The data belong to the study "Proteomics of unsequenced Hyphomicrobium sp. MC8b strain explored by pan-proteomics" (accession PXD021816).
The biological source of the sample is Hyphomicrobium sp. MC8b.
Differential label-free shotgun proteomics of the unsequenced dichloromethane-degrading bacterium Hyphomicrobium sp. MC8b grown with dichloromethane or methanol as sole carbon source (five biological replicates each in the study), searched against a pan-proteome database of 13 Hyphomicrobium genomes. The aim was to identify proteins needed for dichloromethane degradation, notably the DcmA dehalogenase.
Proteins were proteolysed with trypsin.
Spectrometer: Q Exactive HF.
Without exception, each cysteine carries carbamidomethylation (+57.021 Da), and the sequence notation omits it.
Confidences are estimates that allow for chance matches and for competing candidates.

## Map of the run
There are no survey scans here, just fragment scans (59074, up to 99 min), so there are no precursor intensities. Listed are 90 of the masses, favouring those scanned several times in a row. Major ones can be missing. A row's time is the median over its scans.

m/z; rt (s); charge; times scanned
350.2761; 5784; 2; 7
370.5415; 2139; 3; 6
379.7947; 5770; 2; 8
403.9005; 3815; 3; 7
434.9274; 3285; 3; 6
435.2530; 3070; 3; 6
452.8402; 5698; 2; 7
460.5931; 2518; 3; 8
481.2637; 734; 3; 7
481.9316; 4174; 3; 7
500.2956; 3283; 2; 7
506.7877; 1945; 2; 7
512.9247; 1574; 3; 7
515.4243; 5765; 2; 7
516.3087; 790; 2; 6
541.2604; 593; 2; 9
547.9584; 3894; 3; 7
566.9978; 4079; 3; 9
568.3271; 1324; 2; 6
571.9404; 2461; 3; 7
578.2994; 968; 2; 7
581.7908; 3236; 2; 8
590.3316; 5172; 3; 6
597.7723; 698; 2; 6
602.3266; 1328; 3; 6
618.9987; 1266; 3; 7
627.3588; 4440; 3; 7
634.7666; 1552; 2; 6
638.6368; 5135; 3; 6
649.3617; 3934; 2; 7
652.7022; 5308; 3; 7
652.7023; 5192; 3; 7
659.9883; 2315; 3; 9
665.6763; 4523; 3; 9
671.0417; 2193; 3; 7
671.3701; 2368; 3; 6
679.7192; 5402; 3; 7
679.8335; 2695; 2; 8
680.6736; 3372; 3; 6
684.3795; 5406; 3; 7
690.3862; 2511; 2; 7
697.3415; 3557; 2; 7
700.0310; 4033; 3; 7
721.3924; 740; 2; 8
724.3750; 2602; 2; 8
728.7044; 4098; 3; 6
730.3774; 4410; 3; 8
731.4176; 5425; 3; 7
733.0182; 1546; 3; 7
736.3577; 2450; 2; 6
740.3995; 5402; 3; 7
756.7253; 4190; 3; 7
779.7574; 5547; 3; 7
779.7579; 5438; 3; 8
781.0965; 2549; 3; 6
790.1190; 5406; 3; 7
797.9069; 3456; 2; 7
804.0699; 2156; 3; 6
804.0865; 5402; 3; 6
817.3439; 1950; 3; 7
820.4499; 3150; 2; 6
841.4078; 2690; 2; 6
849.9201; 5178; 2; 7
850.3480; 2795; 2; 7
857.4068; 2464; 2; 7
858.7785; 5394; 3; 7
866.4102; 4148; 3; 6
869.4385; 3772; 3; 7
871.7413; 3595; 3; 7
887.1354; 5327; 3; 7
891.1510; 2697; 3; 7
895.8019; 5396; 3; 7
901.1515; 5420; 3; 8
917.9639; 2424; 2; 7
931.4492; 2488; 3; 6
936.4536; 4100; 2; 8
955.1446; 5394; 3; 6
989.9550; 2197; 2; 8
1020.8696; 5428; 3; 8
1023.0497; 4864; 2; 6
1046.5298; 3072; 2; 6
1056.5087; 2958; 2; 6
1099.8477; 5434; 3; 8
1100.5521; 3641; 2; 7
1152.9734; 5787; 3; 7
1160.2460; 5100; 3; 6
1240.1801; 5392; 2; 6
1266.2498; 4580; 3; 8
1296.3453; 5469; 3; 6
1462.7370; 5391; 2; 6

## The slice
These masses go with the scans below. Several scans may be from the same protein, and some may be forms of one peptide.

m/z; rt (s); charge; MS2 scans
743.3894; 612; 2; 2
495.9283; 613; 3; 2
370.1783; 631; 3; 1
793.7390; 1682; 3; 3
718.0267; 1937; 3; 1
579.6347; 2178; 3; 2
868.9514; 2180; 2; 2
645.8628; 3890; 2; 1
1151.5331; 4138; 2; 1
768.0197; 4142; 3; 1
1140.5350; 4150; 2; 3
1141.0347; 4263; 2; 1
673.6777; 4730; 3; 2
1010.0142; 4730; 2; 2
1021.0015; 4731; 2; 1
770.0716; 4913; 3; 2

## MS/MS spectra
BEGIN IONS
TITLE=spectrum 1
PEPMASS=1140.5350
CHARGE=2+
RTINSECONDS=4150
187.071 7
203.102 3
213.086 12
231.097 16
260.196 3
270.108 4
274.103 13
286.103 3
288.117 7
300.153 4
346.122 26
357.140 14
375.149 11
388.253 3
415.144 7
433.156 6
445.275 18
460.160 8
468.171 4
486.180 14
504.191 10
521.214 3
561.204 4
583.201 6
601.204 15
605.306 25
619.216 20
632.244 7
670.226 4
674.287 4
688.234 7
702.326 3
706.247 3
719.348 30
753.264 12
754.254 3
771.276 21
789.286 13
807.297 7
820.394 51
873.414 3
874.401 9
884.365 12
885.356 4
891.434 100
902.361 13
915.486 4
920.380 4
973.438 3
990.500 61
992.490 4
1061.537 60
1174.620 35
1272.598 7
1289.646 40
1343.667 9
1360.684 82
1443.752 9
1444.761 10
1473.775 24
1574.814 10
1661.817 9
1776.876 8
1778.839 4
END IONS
Fragment ions: 260.196 is y2 +IK, 388.253 is y3 +Q, 445.275 is y4 +G, 605.306 is y5 +C, 719.348 is y6 +N, 820.394 is y7 +T, 891.434 is y8 +A, 990.500 is y9 +V, 1061.537 is y10 +A, 1174.620 is y11 +L, 1289.646 is y12 +D, 1360.684 is y13 +A, 1473.775 is y14 +I, 1574.814 is y15 +T, 1776.876 is y17 +DS, 274.103 is b3 +SGE, 375.149 is b4 +T, 504.191 is b5 +E, 619.216 is b6 +D, 706.247 is b7 +S, 807.297 is b8 +T, 920.380 is b9 +I, 702.326 is y6-NH3, 873.414 is y8-H2O, 874.401 is y8-NH3, 1343.667 is y13-NH3, 357.140 is b4-H2O, 486.180 is b5-H2O, 601.204 is b6-H2O, 688.234 is b7-H2O, 789.286 is b8-H2O, 187.071 is internal GE, 203.102 is internal ET-CO, 213.086 is internal ET-H2O, 231.097 is internal ET, 270.108 is internal GET-H2O, 288.117 is internal GET, 300.153 is internal IAD, 346.122 is internal TED, 433.156 is internal TEDS, 460.160 is internal NCGQ
Possible identities:
* SGETEDSTIADLAVATNCGQIK - 0.99

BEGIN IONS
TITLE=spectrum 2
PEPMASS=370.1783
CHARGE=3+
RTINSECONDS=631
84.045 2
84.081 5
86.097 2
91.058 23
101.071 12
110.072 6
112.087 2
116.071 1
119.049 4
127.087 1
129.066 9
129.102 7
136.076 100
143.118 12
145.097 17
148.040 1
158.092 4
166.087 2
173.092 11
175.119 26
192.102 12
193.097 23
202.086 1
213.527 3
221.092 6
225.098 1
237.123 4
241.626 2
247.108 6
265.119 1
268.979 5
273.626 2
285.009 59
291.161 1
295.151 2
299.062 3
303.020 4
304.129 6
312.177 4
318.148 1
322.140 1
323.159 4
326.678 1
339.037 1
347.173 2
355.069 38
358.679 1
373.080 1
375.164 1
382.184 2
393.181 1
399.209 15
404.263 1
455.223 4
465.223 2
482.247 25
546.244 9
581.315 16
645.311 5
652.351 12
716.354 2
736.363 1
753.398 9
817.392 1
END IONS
Fragment ions: 175.119 is y1 +R, 312.177 is y2 +H, 399.209 is y3 +S, 546.244 is y4 +M(ox), 273.626 is y4^2+, 645.311 is y5 +V, 323.159 is y5^2+, 716.354 is y6 +A, 358.679 is y6^2+, 817.392 is y7 +T, 129.066 is b2 +AG, 393.181 is b4 +YT, 158.092 is y1-NH3, 295.151 is y2-NH3, 382.184 is y3-NH3, 482.247 is y4-CH4SO, 241.626 is y4-CH4SO^2+, 581.315 is y5-CH4SO, 291.161 is y5-CH4SO^2+, 652.351 is y6-CH4SO, 326.678 is y6-CH4SO^2+, 753.398 is y7-CH4SO, 375.164 is b4-H2O, 101.071 is a2, 304.129 is internal GYT-H2O, 318.148 is internal AVM(ox), 322.140 is internal GYT, 110.072 is imm. H, 112.087 is imm. R-NH3, 136.076 is imm. Y
Possible identities:
* AGYTAVM(ox)SHR - 0.99

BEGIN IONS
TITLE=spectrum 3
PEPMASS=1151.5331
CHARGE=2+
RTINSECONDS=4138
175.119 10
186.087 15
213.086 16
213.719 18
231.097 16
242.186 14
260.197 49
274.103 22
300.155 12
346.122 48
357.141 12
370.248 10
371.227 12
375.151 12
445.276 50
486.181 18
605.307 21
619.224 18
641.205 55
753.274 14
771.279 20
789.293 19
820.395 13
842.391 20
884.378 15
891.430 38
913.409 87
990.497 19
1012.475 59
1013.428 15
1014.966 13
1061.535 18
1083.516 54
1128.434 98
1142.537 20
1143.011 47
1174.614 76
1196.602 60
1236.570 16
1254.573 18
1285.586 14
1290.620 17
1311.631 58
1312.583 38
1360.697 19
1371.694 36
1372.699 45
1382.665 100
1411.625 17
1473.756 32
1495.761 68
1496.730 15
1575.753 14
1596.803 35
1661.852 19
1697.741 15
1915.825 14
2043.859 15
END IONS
Against scan 1, the neutral mass is about 22.00 Da heavier. The peaks in common include scan 1's y2, y4, y5, y7, y8, y9, y10 and y11. Shifted by that mass: that scan's y12 to 1311.631, y13 to 1382.665, y14 to 1495.761, y15 to 1596.803.
Fragment ions: 260.197 is y2 +IK, 445.276 is y4 +GQ, 605.307 is y5 +C, 820.395 is y7 +TN, 891.430 is y8 +A, 990.497 is y9 +V, 1061.535 is y10 +A, 1174.614 is y11 +L, 1311.631 is y12 +D(na), 1382.665 is y13 +A, 1495.761 is y14 +I, 1596.803 is y15 +T, 1014.966 is y19^2+, 274.103 is b3 +SGE, 375.151 is b4 +T, 619.224 is b6 +ED, 1128.434 is b11, 1411.625 is b14 +LAV, 1697.741 is b17 +ATN, 242.186 is y2-H2O, 371.227 is y3-NH3, 357.141 is b4-H2O, 486.181 is b5-H2O, 789.293 is b8-H2O, 1142.537 is p-H2O^2+, 1143.011 is p-NH3^2+, 186.087 is internal GQ, 213.086 is internal ET-H2O, 231.097 is internal ET, 346.122 is internal TED
Possible identities:
* SGETEDSTIADLAVATNCGQIK with a sodium ion in place of a proton (+21.982 Da); the site is not settled - 0.90

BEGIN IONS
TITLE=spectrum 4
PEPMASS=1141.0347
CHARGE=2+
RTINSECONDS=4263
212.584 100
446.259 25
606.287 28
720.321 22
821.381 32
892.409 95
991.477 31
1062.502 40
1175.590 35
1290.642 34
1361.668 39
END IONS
Relative to scan 1, this peptide measures about 1.00 Da heavier. Moved by the same mass: that scan's y7 to 821.381, y12 to 1290.642, y13 to 1361.668.
Fragment ions: 446.259 is y4, 606.287 is y5 +C, 720.321 is y6 +N, 821.381 is y7 +T, 892.409 is y8 +A, 991.477 is y9 +V, 1062.502 is y10 +A, 1175.590 is y11 +L, 1290.642 is y12 +D, 1361.668 is y13 +A
Possible identities:
* SGETEDSTIADLAVATNCGQ(deam)IK - 0.85

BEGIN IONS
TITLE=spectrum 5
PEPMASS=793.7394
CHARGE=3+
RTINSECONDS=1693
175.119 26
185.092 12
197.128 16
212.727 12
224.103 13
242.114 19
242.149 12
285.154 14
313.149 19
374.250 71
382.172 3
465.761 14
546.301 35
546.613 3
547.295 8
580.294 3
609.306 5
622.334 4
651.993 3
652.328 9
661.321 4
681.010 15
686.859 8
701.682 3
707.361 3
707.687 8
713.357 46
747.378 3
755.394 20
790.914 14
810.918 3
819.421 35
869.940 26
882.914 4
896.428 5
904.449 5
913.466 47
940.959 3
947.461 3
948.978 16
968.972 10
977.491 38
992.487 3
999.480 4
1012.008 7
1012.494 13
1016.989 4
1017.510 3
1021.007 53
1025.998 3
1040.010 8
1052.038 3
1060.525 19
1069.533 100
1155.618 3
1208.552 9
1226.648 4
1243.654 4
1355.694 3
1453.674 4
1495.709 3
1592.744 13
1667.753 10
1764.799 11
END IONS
Fragment ions: 175.119 is y1 +R, 374.250 is y3 +KA, 546.301 is y5 +GD, 661.321 is y6 +D, 465.761 is y8^2+ +LR, 1243.654 is y11 +AIE, 622.334 is y11^2+, 686.859 is y12^2+ +E, 755.394 is y13^2+ +H, 790.914 is y14^2+ +A, 819.421 is y15^2+ +G, 869.940 is y16^2+ +T, 913.466 is y17^2+ +S, 948.978 is y18^2+ +A, 977.491 is y19^2+ +G, 1021.007 is y20^2+ +S, 1069.533 is y21^2+ +P, 713.357 is y21^3+, 242.149 is b3 +AAV, 1155.618 is y10-NH3, 1226.648 is y11-NH3, 1355.694 is y12-NH3, 810.918 is y15-NH3^2+, 904.449 is y17-H2O^2+, 968.972 is y19-NH3^2+, 1012.008 is y20-H2O^2+, 1012.494 is y20-NH3^2+, 1060.525 is y21-H2O^2+, 185.092 is internal PS, 197.128 is internal VP, 224.103 is internal PSG-H2O, 242.114 is internal PSG, 313.149 is internal PSGA
Possible identities:
* AAVPSGASTGAHEAIELRDGDKAR - 0.99

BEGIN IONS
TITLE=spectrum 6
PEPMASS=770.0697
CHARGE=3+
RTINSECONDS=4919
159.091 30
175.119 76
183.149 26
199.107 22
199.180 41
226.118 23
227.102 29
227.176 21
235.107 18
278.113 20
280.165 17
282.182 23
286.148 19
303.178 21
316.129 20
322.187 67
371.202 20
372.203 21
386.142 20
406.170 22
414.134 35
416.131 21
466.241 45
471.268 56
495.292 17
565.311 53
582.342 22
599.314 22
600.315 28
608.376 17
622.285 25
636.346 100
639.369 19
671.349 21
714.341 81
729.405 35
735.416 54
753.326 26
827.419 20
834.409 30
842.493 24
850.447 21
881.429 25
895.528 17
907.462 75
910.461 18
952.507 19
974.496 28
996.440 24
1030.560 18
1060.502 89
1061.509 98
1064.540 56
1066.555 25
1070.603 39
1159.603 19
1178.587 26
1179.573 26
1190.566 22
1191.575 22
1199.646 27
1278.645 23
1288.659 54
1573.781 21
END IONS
Fragment ions: 175.119 is y1 +R, 303.178 is y3 +AG, 466.241 is y4 +Y, 565.311 is y5 +V, 636.346 is y6 +A, 735.416 is y7 +V, 850.447 is y8 +D, 907.462 is y9 +G, 1278.645 is y12 +EEL, 278.113 is b2 +YN, 406.170 is b3 +Q, 1030.560 is b8, 1159.603 is b9 +E, 1288.659 is b10 +E, 1573.781 is b13 +LGD, 286.148 is y3-NH3, 1064.540 is y19-NH3^2+
Possible identities:
* YNQLIRIEEELGDVAVYAGR - 0.99

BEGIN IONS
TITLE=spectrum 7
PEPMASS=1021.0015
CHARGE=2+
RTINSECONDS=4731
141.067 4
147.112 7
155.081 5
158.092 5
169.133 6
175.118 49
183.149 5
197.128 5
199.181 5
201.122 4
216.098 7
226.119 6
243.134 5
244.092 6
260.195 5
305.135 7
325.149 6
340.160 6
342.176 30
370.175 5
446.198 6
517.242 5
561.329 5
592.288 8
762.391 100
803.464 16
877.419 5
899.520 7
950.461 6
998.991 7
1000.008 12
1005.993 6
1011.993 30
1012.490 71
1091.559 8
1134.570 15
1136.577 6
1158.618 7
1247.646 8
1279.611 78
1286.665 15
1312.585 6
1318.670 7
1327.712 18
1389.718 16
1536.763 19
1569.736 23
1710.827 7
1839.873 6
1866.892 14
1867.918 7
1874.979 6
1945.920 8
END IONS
Fragment ions: 175.118 is y1 +R, 592.288 is y5, 762.391 is y7 +AV, 877.419 is y8 +D, 1091.559 is y10 +TL, 342.176 is b3 +VNQ, 950.461 is b9, 1279.611 is b12 +TLD, 1536.763 is b15 +AVS, 1866.892 is b18 +MAQ, 158.092 is y1-NH3, 1312.585 is y12-NH3, 1569.736 is y15-NH3, 325.149 is b3-NH3, 1011.993 is p-H2O^2+, 1012.490 is p-NH3^2+, 201.122 is internal SL
Possible identities:
* VNQIGSLSETLDAVSMAQR plus a sodium ion in place of a proton (+21.982 Da), site not determined - 0.40

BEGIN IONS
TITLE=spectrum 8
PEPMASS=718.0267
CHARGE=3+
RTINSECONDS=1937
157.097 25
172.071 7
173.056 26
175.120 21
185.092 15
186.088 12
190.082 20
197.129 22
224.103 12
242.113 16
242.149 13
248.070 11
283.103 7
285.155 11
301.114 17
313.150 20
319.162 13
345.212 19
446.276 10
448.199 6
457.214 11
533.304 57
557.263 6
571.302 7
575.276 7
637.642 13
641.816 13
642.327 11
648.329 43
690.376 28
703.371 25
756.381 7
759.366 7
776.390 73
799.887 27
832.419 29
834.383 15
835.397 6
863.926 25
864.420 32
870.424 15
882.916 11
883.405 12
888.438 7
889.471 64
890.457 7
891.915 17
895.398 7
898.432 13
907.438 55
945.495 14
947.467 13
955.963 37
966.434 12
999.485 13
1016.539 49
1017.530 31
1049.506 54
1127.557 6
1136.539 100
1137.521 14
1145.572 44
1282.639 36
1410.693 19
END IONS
Against scan 5, this peptide measures about 227.14 Da lighter. Shared peaks include scan 5's b3. Moved by the same mass, divided by the ion's charge: scan 5's y5 to 319.162 (y3 here), y13^2+ to 641.816 (y11^2+ here), y16^2+ to 756.381 (y14^2+ here), y17^2+ to 799.887 (y15^2+ here), y18^2+ to 835.397 (y16^2+ here).
Fragment ions: 319.162 is y3 +GDK, 703.371 is y6 +LRD, 832.419 is y7 +E, 945.495 is y8 +I, 1016.539 is y9 +A, 1145.572 is y10 +E, 1282.639 is y11 +H, 641.816 is y11^2+, 1410.693 is y13 +GA, 756.381 is y14^2+ +T, 799.887 is y15^2+ +S, 835.397 is y16^2+ +A, 863.926 is y17^2+ +G, 907.438 is y18^2+ +S, 955.963 is y19^2+ +P, 637.642 is y19^3+, 242.149 is b3 +AAV, 870.424 is b11, 1136.539 is b13 +HE, 1127.557 is y10-H2O, 898.432 is y18-H2O^2+, 947.467 is y19-NH3^2+, 224.103 is internal PSG-H2O, 242.113 is internal PSG, 313.150 is internal PSGA, 864.420 is y17^2+ isotope
Possible identities:
* AAVPSGASTGAHEAIELRDGDK - 0.99

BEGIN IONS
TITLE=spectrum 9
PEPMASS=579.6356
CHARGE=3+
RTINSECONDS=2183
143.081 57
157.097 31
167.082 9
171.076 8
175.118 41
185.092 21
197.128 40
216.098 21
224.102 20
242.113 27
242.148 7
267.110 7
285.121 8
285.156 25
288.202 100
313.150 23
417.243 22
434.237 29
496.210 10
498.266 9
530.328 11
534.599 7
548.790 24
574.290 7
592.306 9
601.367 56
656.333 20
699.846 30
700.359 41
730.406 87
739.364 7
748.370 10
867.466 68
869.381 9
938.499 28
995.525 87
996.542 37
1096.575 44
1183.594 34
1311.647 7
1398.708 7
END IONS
Against scan 8, this peptide measures about 415.17 Da lighter. Shared peaks include that scan's b3. Moved by the same mass: that scan's y6 to 288.202 (y2 here), y7 to 417.243 (y3 here), y8 to 530.328 (y4 here), y9 to 601.367 (y5 here), y10 to 730.406 (y6 here).
Fragment ions: 175.118 is y1 +R, 288.202 is y2 +L, 417.243 is y3 +E, 530.328 is y4 +I, 601.367 is y5 +A, 730.406 is y6 +E, 867.466 is y7 +H, 434.237 is y7^2+, 938.499 is y8 +A, 995.525 is y9 +G, 498.266 is y9^2+, 1096.575 is y10 +T, 548.790 is y10^2+, 1183.594 is y11 +S, 592.306 is y11^2+, 1311.647 is y13 +GA, 656.333 is y13^2+, 1398.708 is y14 +S, 699.846 is y14^2+, 748.370 is y15^2+ +P, 143.081 is b2 +AA, 242.148 is b3 +V, 739.364 is y15-H2O^2+, 157.097 is internal PS-CO, 167.082 is internal PS-H2O, 185.092 is internal PS, 197.128 is internal VP, 216.098 is internal SGA, 224.102 is internal PSG-H2O, 242.113 is internal PSG, 267.110 is internal HE, 313.150 is internal PSGA
Possible identities:
* AAVPSGASTGAHEAIELR - 0.99

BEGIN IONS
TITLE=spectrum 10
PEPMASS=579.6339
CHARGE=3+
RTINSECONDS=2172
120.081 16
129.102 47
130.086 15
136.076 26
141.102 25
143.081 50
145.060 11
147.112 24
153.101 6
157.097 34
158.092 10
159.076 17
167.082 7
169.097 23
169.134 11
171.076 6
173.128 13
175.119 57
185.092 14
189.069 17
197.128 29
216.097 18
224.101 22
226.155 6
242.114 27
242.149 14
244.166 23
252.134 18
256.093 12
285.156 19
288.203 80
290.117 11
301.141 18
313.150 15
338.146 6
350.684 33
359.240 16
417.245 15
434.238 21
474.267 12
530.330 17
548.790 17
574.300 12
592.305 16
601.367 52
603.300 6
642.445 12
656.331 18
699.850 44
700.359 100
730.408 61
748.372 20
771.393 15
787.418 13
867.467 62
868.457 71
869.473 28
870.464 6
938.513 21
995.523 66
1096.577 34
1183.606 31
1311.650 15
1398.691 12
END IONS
Same precursor as scan 9 and at about the same time. Recurring here: scan 9's y10, y10^2+, y11, y11^2+, y13^2+, y14, y14^2+ and y15^2+.
Fragment ions: 175.119 is y1 +R, 288.203 is y2 +L, 417.245 is y3 +E, 530.330 is y4 +I, 601.367 is y5 +A, 730.408 is y6 +E, 867.467 is y7 +H, 434.238 is y7^2+, 938.513 is y8 +A, 995.523 is y9 +G, 1096.577 is y10 +T, 548.790 is y10^2+, 1183.606 is y11 +S, 592.305 is y11^2+, 656.331 is y13^2+ +GA, 1398.691 is y14 +S, 699.850 is y14^2+, 748.372 is y15^2+ +P, 143.081 is b2 +AA, 242.149 is b3 +V, 158.092 is y1-NH3, 145.060 is internal SG, 157.097 is internal PS-CO, 159.076 is internal AS, 167.082 is internal PS-H2O, 169.134 is internal VP-CO, 185.092 is internal PS, 197.128 is internal VP, 216.097 is internal SGA, 224.101 is internal PSG-H2O, 242.114 is internal PSG, 313.150 is internal PSGA, 338.146 is internal AHE
Possible identities:
* AAVPSGASTGAHEAIELR - 0.99

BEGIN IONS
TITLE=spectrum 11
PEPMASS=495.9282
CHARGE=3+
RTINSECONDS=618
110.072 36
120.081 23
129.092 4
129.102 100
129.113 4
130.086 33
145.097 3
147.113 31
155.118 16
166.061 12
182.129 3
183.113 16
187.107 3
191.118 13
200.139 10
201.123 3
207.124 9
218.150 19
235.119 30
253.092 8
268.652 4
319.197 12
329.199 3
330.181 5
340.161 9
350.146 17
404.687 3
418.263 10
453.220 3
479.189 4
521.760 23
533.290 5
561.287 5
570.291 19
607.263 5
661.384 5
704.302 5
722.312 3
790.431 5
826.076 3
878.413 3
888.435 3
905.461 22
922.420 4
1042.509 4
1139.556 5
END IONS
Fragment ions: 147.113 is y1 +K, 905.461 is y8, 1042.509 is y9 +H, 521.760 is y9^2+, 1139.556 is y10 +P, 570.291 is y10^2+, 200.139 is b2 +KA, 129.102 is y1-H2O, 130.086 is y1-NH3, 888.435 is y8-NH3, 561.287 is y10-H2O^2+, 182.129 is b2-H2O, 183.113 is b2-NH3, 329.199 is b3-H2O, 330.181 is b3-NH3, 207.124 is internal PH-CO, 235.119 is internal PH, 453.220 is internal AFPH, 110.072 is imm. H, 120.081 is imm. F
Possible identities:
* KAFPHSN(deam)KEIGEK - 0.70

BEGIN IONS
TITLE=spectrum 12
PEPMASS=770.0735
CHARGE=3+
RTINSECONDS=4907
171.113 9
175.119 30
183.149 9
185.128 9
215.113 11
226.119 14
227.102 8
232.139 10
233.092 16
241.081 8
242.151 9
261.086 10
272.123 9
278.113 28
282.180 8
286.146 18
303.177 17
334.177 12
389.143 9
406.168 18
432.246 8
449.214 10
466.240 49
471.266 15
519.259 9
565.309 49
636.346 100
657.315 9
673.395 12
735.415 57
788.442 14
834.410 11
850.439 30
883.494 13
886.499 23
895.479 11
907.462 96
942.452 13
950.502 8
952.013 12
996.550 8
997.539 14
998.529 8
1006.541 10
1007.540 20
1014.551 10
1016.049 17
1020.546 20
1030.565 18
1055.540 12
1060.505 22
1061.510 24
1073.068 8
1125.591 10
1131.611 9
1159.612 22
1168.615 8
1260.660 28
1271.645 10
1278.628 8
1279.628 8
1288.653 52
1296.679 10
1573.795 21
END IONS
The same precursor as scan 6 and at about the same time. Shared peaks include that scan's y3, y4, y5, y6, y7, y8, y9 and y12.
Fragment ions: 175.119 is y1 +R, 232.139 is y2 +G, 303.177 is y3 +A, 466.240 is y4 +Y, 565.309 is y5 +V, 636.346 is y6 +A, 735.415 is y7 +V, 850.439 is y8 +D, 907.462 is y9 +G, 1020.546 is y10 +L, 1278.628 is y12 +EE, 895.479 is y16^2+, 952.013 is y17^2+ +L, 1016.049 is y18^2+ +Q, 1073.068 is y19^2+ +N, 278.113 is b2 +YN, 406.168 is b3 +Q, 519.259 is b4 +L, 788.442 is b6 +IR, 1030.565 is b8 +IE, 1159.612 is b9 +E, 1288.653 is b10 +E, 1573.795 is b13 +LGD, 215.113 is y2-NH3, 449.214 is y4-NH3, 1007.540 is y18-NH3^2+, 261.086 is b2-NH3, 389.143 is b3-NH3, 1131.611 is a9, 1260.660 is a10, 171.113 is internal LG, 242.151 is internal QL, 272.123 is internal GDV, 334.177 is internal AVY, 1279.628 is y12 isotope
Possible identities:
* YNQLIRIEEELGDVAVYAGR - 0.99

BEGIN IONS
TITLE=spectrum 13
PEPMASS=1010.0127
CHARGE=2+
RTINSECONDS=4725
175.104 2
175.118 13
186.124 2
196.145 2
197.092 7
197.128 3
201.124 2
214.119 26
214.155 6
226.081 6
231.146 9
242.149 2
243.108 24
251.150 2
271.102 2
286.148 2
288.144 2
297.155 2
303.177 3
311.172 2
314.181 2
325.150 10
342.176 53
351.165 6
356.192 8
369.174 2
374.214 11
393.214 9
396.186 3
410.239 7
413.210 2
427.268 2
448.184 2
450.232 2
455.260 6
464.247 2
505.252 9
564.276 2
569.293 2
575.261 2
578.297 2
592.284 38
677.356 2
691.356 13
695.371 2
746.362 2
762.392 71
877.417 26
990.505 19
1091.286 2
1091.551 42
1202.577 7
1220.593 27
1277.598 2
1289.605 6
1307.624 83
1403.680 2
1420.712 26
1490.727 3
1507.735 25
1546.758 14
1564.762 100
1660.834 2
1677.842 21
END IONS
Fragment ions: 175.118 is y1 +R, 303.177 is y2 +Q, 374.214 is y3 +A, 505.252 is y4 +M, 592.284 is y5 +S, 691.356 is y6 +V, 762.392 is y7 +A, 877.417 is y8 +D, 990.505 is y9 +L, 1091.551 is y10 +T, 1220.593 is y11 +E, 1307.624 is y12 +S, 1420.712 is y13 +L, 1507.735 is y14 +S, 1564.762 is y15 +G, 1677.842 is y16 +I, 214.119 is b2 +VN, 342.176 is b3 +Q, 455.260 is b4 +I, 286.148 is y2-NH3, 575.261 is y5-NH3, 1202.577 is y11-H2O, 1289.605 is y12-H2O, 1403.680 is y13-NH3, 1490.727 is y14-NH3, 1546.758 is y15-H2O, 1660.834 is y16-NH3, 197.092 is b2-NH3, 325.150 is b3-NH3, 695.371 is b7-NH3, 186.124 is a2, 314.181 is a3, 427.268 is a4, 201.124 is internal SL, 214.155 is internal QI-CO, 242.149 is internal QI, 243.108 is internal NQ, 356.192 is internal NQI
Possible identities:
* VNQIGSLSETLDAVSMAQR - 0.99

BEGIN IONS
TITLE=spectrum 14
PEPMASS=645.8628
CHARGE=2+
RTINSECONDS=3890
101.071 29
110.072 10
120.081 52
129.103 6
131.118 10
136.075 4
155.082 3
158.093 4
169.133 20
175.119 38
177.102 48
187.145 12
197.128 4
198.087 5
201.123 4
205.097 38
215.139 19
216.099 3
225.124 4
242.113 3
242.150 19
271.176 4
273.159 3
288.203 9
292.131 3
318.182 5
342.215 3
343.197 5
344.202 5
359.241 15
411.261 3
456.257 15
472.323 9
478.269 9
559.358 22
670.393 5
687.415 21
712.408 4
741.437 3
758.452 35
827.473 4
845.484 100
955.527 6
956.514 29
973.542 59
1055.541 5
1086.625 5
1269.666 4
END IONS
Fragment ions: 175.119 is y1 +R, 288.203 is y2 +L, 359.241 is y3 +A, 472.323 is y4 +L, 559.358 is y5 +S, 687.415 is y6 +Q, 758.452 is y7 +A, 845.484 is y8 +S, 973.542 is y9 +Q, 1086.625 is y10 +I, 205.097 is b2 +GF, 318.182 is b3 +I, 158.093 is y1-NH3, 271.176 is y2-NH3, 342.215 is y3-NH3, 670.393 is y6-NH3, 827.473 is y8-H2O, 955.527 is y9-H2O, 956.514 is y9-NH3, 478.269 is y9-H2O^2+, 177.102 is a2, 198.087 is internal QS-H2O, 201.123 is internal SL, 216.099 is internal QS, 242.150 is internal IQ, 101.071 is imm. Q, 120.081 is imm. F
Possible identities:
* GFIQSAQSLALR - 0.99

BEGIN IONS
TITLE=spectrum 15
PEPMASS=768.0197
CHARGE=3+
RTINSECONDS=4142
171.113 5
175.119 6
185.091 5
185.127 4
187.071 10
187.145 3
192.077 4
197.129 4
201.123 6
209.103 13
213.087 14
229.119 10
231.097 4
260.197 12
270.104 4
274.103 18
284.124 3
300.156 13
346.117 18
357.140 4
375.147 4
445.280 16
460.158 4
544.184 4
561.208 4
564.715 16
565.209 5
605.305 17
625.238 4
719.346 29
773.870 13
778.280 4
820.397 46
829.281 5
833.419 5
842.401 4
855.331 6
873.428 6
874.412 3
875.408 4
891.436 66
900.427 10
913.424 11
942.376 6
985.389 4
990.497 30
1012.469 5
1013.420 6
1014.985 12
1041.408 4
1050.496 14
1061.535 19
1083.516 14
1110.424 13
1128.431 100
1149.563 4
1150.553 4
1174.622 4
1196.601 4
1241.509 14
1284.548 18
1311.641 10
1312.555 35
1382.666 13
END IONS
Same neutral mass as scan 3, at another charge and at about the same time. A modification may sit on another residue here, which would move the fragments between the two sites. The peaks in common include that scan's y4, y5, y7, y8, y9, y10, y11 and y19^2+.
Fragment ions: 260.197 is y2 +IK, 445.280 is y4 +GQ, 605.305 is y5 +C, 719.346 is y6 +N, 820.397 is y7 +T, 891.436 is y8 +A, 990.497 is y9 +V, 1061.535 is y10 +A, 1174.622 is y11 +L, 1014.985 is y19^2+, 274.103 is b3 +SGE, 375.147 is b4 +T, 829.281 is b8, 942.376 is b9 +I, 1013.420 is b10 +A, 1128.431 is b11 +D, 1241.509 is b12 +L, 1312.555 is b13 +A, 873.428 is y8-H2O, 874.412 is y8-NH3, 357.140 is b4-H2O, 1110.424 is b11-H2O, 1284.548 is a13, 171.113 is internal AV, 185.127 is internal IA, 187.071 is internal GE, 201.123 is internal DL-CO, 213.087 is internal ET-H2O, 229.119 is internal DL, 231.097 is internal ET, 300.156 is internal IAD, 346.117 is internal CGQ, 460.158 is internal NCGQ, 875.408 is y8-NH3 isotope
Possible identities:
* SGETEDSTIADLAVATNCGQIK with a sodium ion in place of a proton (+21.982 Da); the site is not settled - 0.90

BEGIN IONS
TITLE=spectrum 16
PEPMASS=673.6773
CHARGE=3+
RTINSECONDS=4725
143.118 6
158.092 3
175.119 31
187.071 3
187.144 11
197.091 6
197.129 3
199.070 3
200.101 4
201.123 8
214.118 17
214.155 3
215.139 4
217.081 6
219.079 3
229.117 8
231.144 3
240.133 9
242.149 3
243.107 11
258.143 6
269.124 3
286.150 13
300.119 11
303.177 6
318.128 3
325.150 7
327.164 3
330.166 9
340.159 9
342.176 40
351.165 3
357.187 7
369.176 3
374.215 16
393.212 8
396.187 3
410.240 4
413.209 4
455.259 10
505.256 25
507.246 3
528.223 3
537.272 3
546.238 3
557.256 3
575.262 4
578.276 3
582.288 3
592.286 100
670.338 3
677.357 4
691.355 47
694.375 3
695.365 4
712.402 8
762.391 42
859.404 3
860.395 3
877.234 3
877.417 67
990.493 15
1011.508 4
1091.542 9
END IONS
Same neutral mass as scan 13, at another charge and at about the same time. The peaks in common include scan 13's y3, y4, y5, y6, y7, y8, y9 and y10.
Fragment ions: 175.119 is y1 +R, 303.177 is y2 +Q, 374.215 is y3 +A, 505.256 is y4 +M, 592.286 is y5 +S, 691.355 is y6 +V, 762.391 is y7 +A, 877.417 is y8 +D, 990.493 is y9 +L, 1091.542 is y10 +T, 214.118 is b2 +VN, 342.176 is b3 +Q, 455.259 is b4 +I, 712.402 is b7 +GSL, 158.092 is y1-NH3, 286.150 is y2-NH3, 357.187 is y3-NH3, 575.262 is y5-NH3, 859.404 is y8-H2O, 860.395 is y8-NH3, 537.272 is y10-H2O^2+, 197.091 is b2-NH3, 325.150 is b3-NH3, 582.288 is b6-NH3, 695.365 is b7-NH3, 1011.508 is b10-H2O, 187.071 is internal DA, 187.144 is internal TL-CO, 197.129 is internal TL-H2O, 199.070 is internal SE-H2O, 200.101 is internal AQ, 201.123 is internal SL, 214.155 is internal QI-CO, 215.139 is internal TL, 217.081 is internal SE, 219.079 is internal SM, 229.117 is internal LD, 240.133 is internal IGS-H2O, 242.149 is internal QI, 243.107 is internal NQ, 258.143 is internal IGS, 300.119 is internal SET-H2O, 318.128 is internal SET, 330.166 is internal LSE
Possible identities:
* VNQIGSLSETLDAVSMAQR - 0.99

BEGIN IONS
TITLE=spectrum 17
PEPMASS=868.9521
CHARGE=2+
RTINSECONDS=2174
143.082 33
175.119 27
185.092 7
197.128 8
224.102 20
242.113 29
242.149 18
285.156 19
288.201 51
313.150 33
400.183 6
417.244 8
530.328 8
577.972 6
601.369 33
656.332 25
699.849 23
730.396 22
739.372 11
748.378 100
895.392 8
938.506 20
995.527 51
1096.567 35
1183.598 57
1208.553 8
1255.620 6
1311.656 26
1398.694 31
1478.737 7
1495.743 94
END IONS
The same neutral mass as scan 9, at another charge and at about the same time. Shared peaks include scan 9's y9, y10, y11, y13, y13^2+, y14, y14^2+ and y15^2+.
Fragment ions: 175.119 is y1 +R, 288.201 is y2 +L, 417.244 is y3 +E, 530.328 is y4 +I, 601.369 is y5 +A, 730.396 is y6 +E, 938.506 is y8 +AH, 995.527 is y9 +G, 1096.567 is y10 +T, 1183.598 is y11 +S, 1311.656 is y13 +GA, 656.332 is y13^2+, 1398.694 is y14 +S, 699.849 is y14^2+, 1495.743 is y15 +P, 748.378 is y15^2+, 143.082 is b2 +AA, 242.149 is b3 +V, 1478.737 is y15-NH3, 739.372 is y15-H2O^2+, 185.092 is internal PS, 197.128 is internal VP, 224.102 is internal PSG-H2O, 242.113 is internal PSG, 313.150 is internal PSGA, 400.183 is internal PSGAS
Possible identities:
* AAVPSGASTGAHEAIELR - 0.99

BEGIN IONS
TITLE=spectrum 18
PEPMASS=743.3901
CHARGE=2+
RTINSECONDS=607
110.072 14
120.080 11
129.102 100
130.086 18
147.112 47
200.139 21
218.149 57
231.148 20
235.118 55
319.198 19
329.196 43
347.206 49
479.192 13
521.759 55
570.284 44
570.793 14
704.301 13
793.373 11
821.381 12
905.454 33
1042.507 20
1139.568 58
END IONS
Fragment ions: 147.112 is y1 +K, 905.454 is y8, 1042.507 is y9 +H, 521.759 is y9^2+, 1139.568 is y10 +P, 570.284 is y10^2+, 200.139 is b2 +KA, 347.206 is b3 +F, 129.102 is y1-H2O, 130.086 is y1-NH3, 329.196 is b3-H2O, 235.118 is internal PH, 110.072 is imm. H, 120.080 is imm. F
Possible identities:
* KAFPHSN(deam)KEIGEK - 0.75

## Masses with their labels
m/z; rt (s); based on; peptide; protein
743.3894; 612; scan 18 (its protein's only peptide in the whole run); KAFPHSN(deam)KEIGEK (uncertain); Phosphoenolpyruvate carboxylase (N0BH48), if the peptide is right (rests on one peptide)
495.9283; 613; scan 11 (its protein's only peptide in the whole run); KAFPHSN(deam)KEIGEK (uncertain); Phosphoenolpyruvate carboxylase (N0BH48), if the peptide is right (rests on one peptide)
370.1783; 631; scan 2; AGYTAVM(ox)SHR; eno
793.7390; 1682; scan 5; AAVPSGASTGAHEAIELRDGDKAR; eno
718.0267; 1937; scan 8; AAVPSGASTGAHEAIELRDGDK; eno
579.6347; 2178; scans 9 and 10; AAVPSGASTGAHEAIELR; eno
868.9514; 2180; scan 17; AAVPSGASTGAHEAIELR; eno
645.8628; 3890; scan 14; GFIQSAQSLALR; -
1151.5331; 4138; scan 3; SGETEDSTIADLAVATNCGQIK plus a sodium ion in place of a proton (+21.982 Da), site not determined; eno
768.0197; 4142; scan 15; SGETEDSTIADLAVATNCGQIK, carrying a sodium ion in place of a proton (+21.982 Da) at an undetermined site; eno
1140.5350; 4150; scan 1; SGETEDSTIADLAVATNCGQIK; eno
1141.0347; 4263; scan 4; SGETEDSTIADLAVATNCGQ(deam)IK; eno
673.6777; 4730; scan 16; VNQIGSLSETLDAVSMAQR; eno
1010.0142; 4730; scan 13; VNQIGSLSETLDAVSMAQR; eno
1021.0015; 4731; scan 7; VNQIGSLSETLDAVSMAQR, carrying a sodium ion in place of a proton (+21.982 Da) at an undetermined site (only a guess); eno, if the peptide is right
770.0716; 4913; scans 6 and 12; YNQLIRIEEELGDVAVYAGR; eno

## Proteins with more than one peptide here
- Scans 1, 2, 3, 4, 5, 6, 8, 9, 10, 12, 13, 15, 16 and 17: 7 peptides of Enolase (eno, N0BB93, Hyphomicrobium denitrificans). These scans cover residues 35-58, 338-388 and 401-420 of its 428 residues. Scan 7 may belong here too.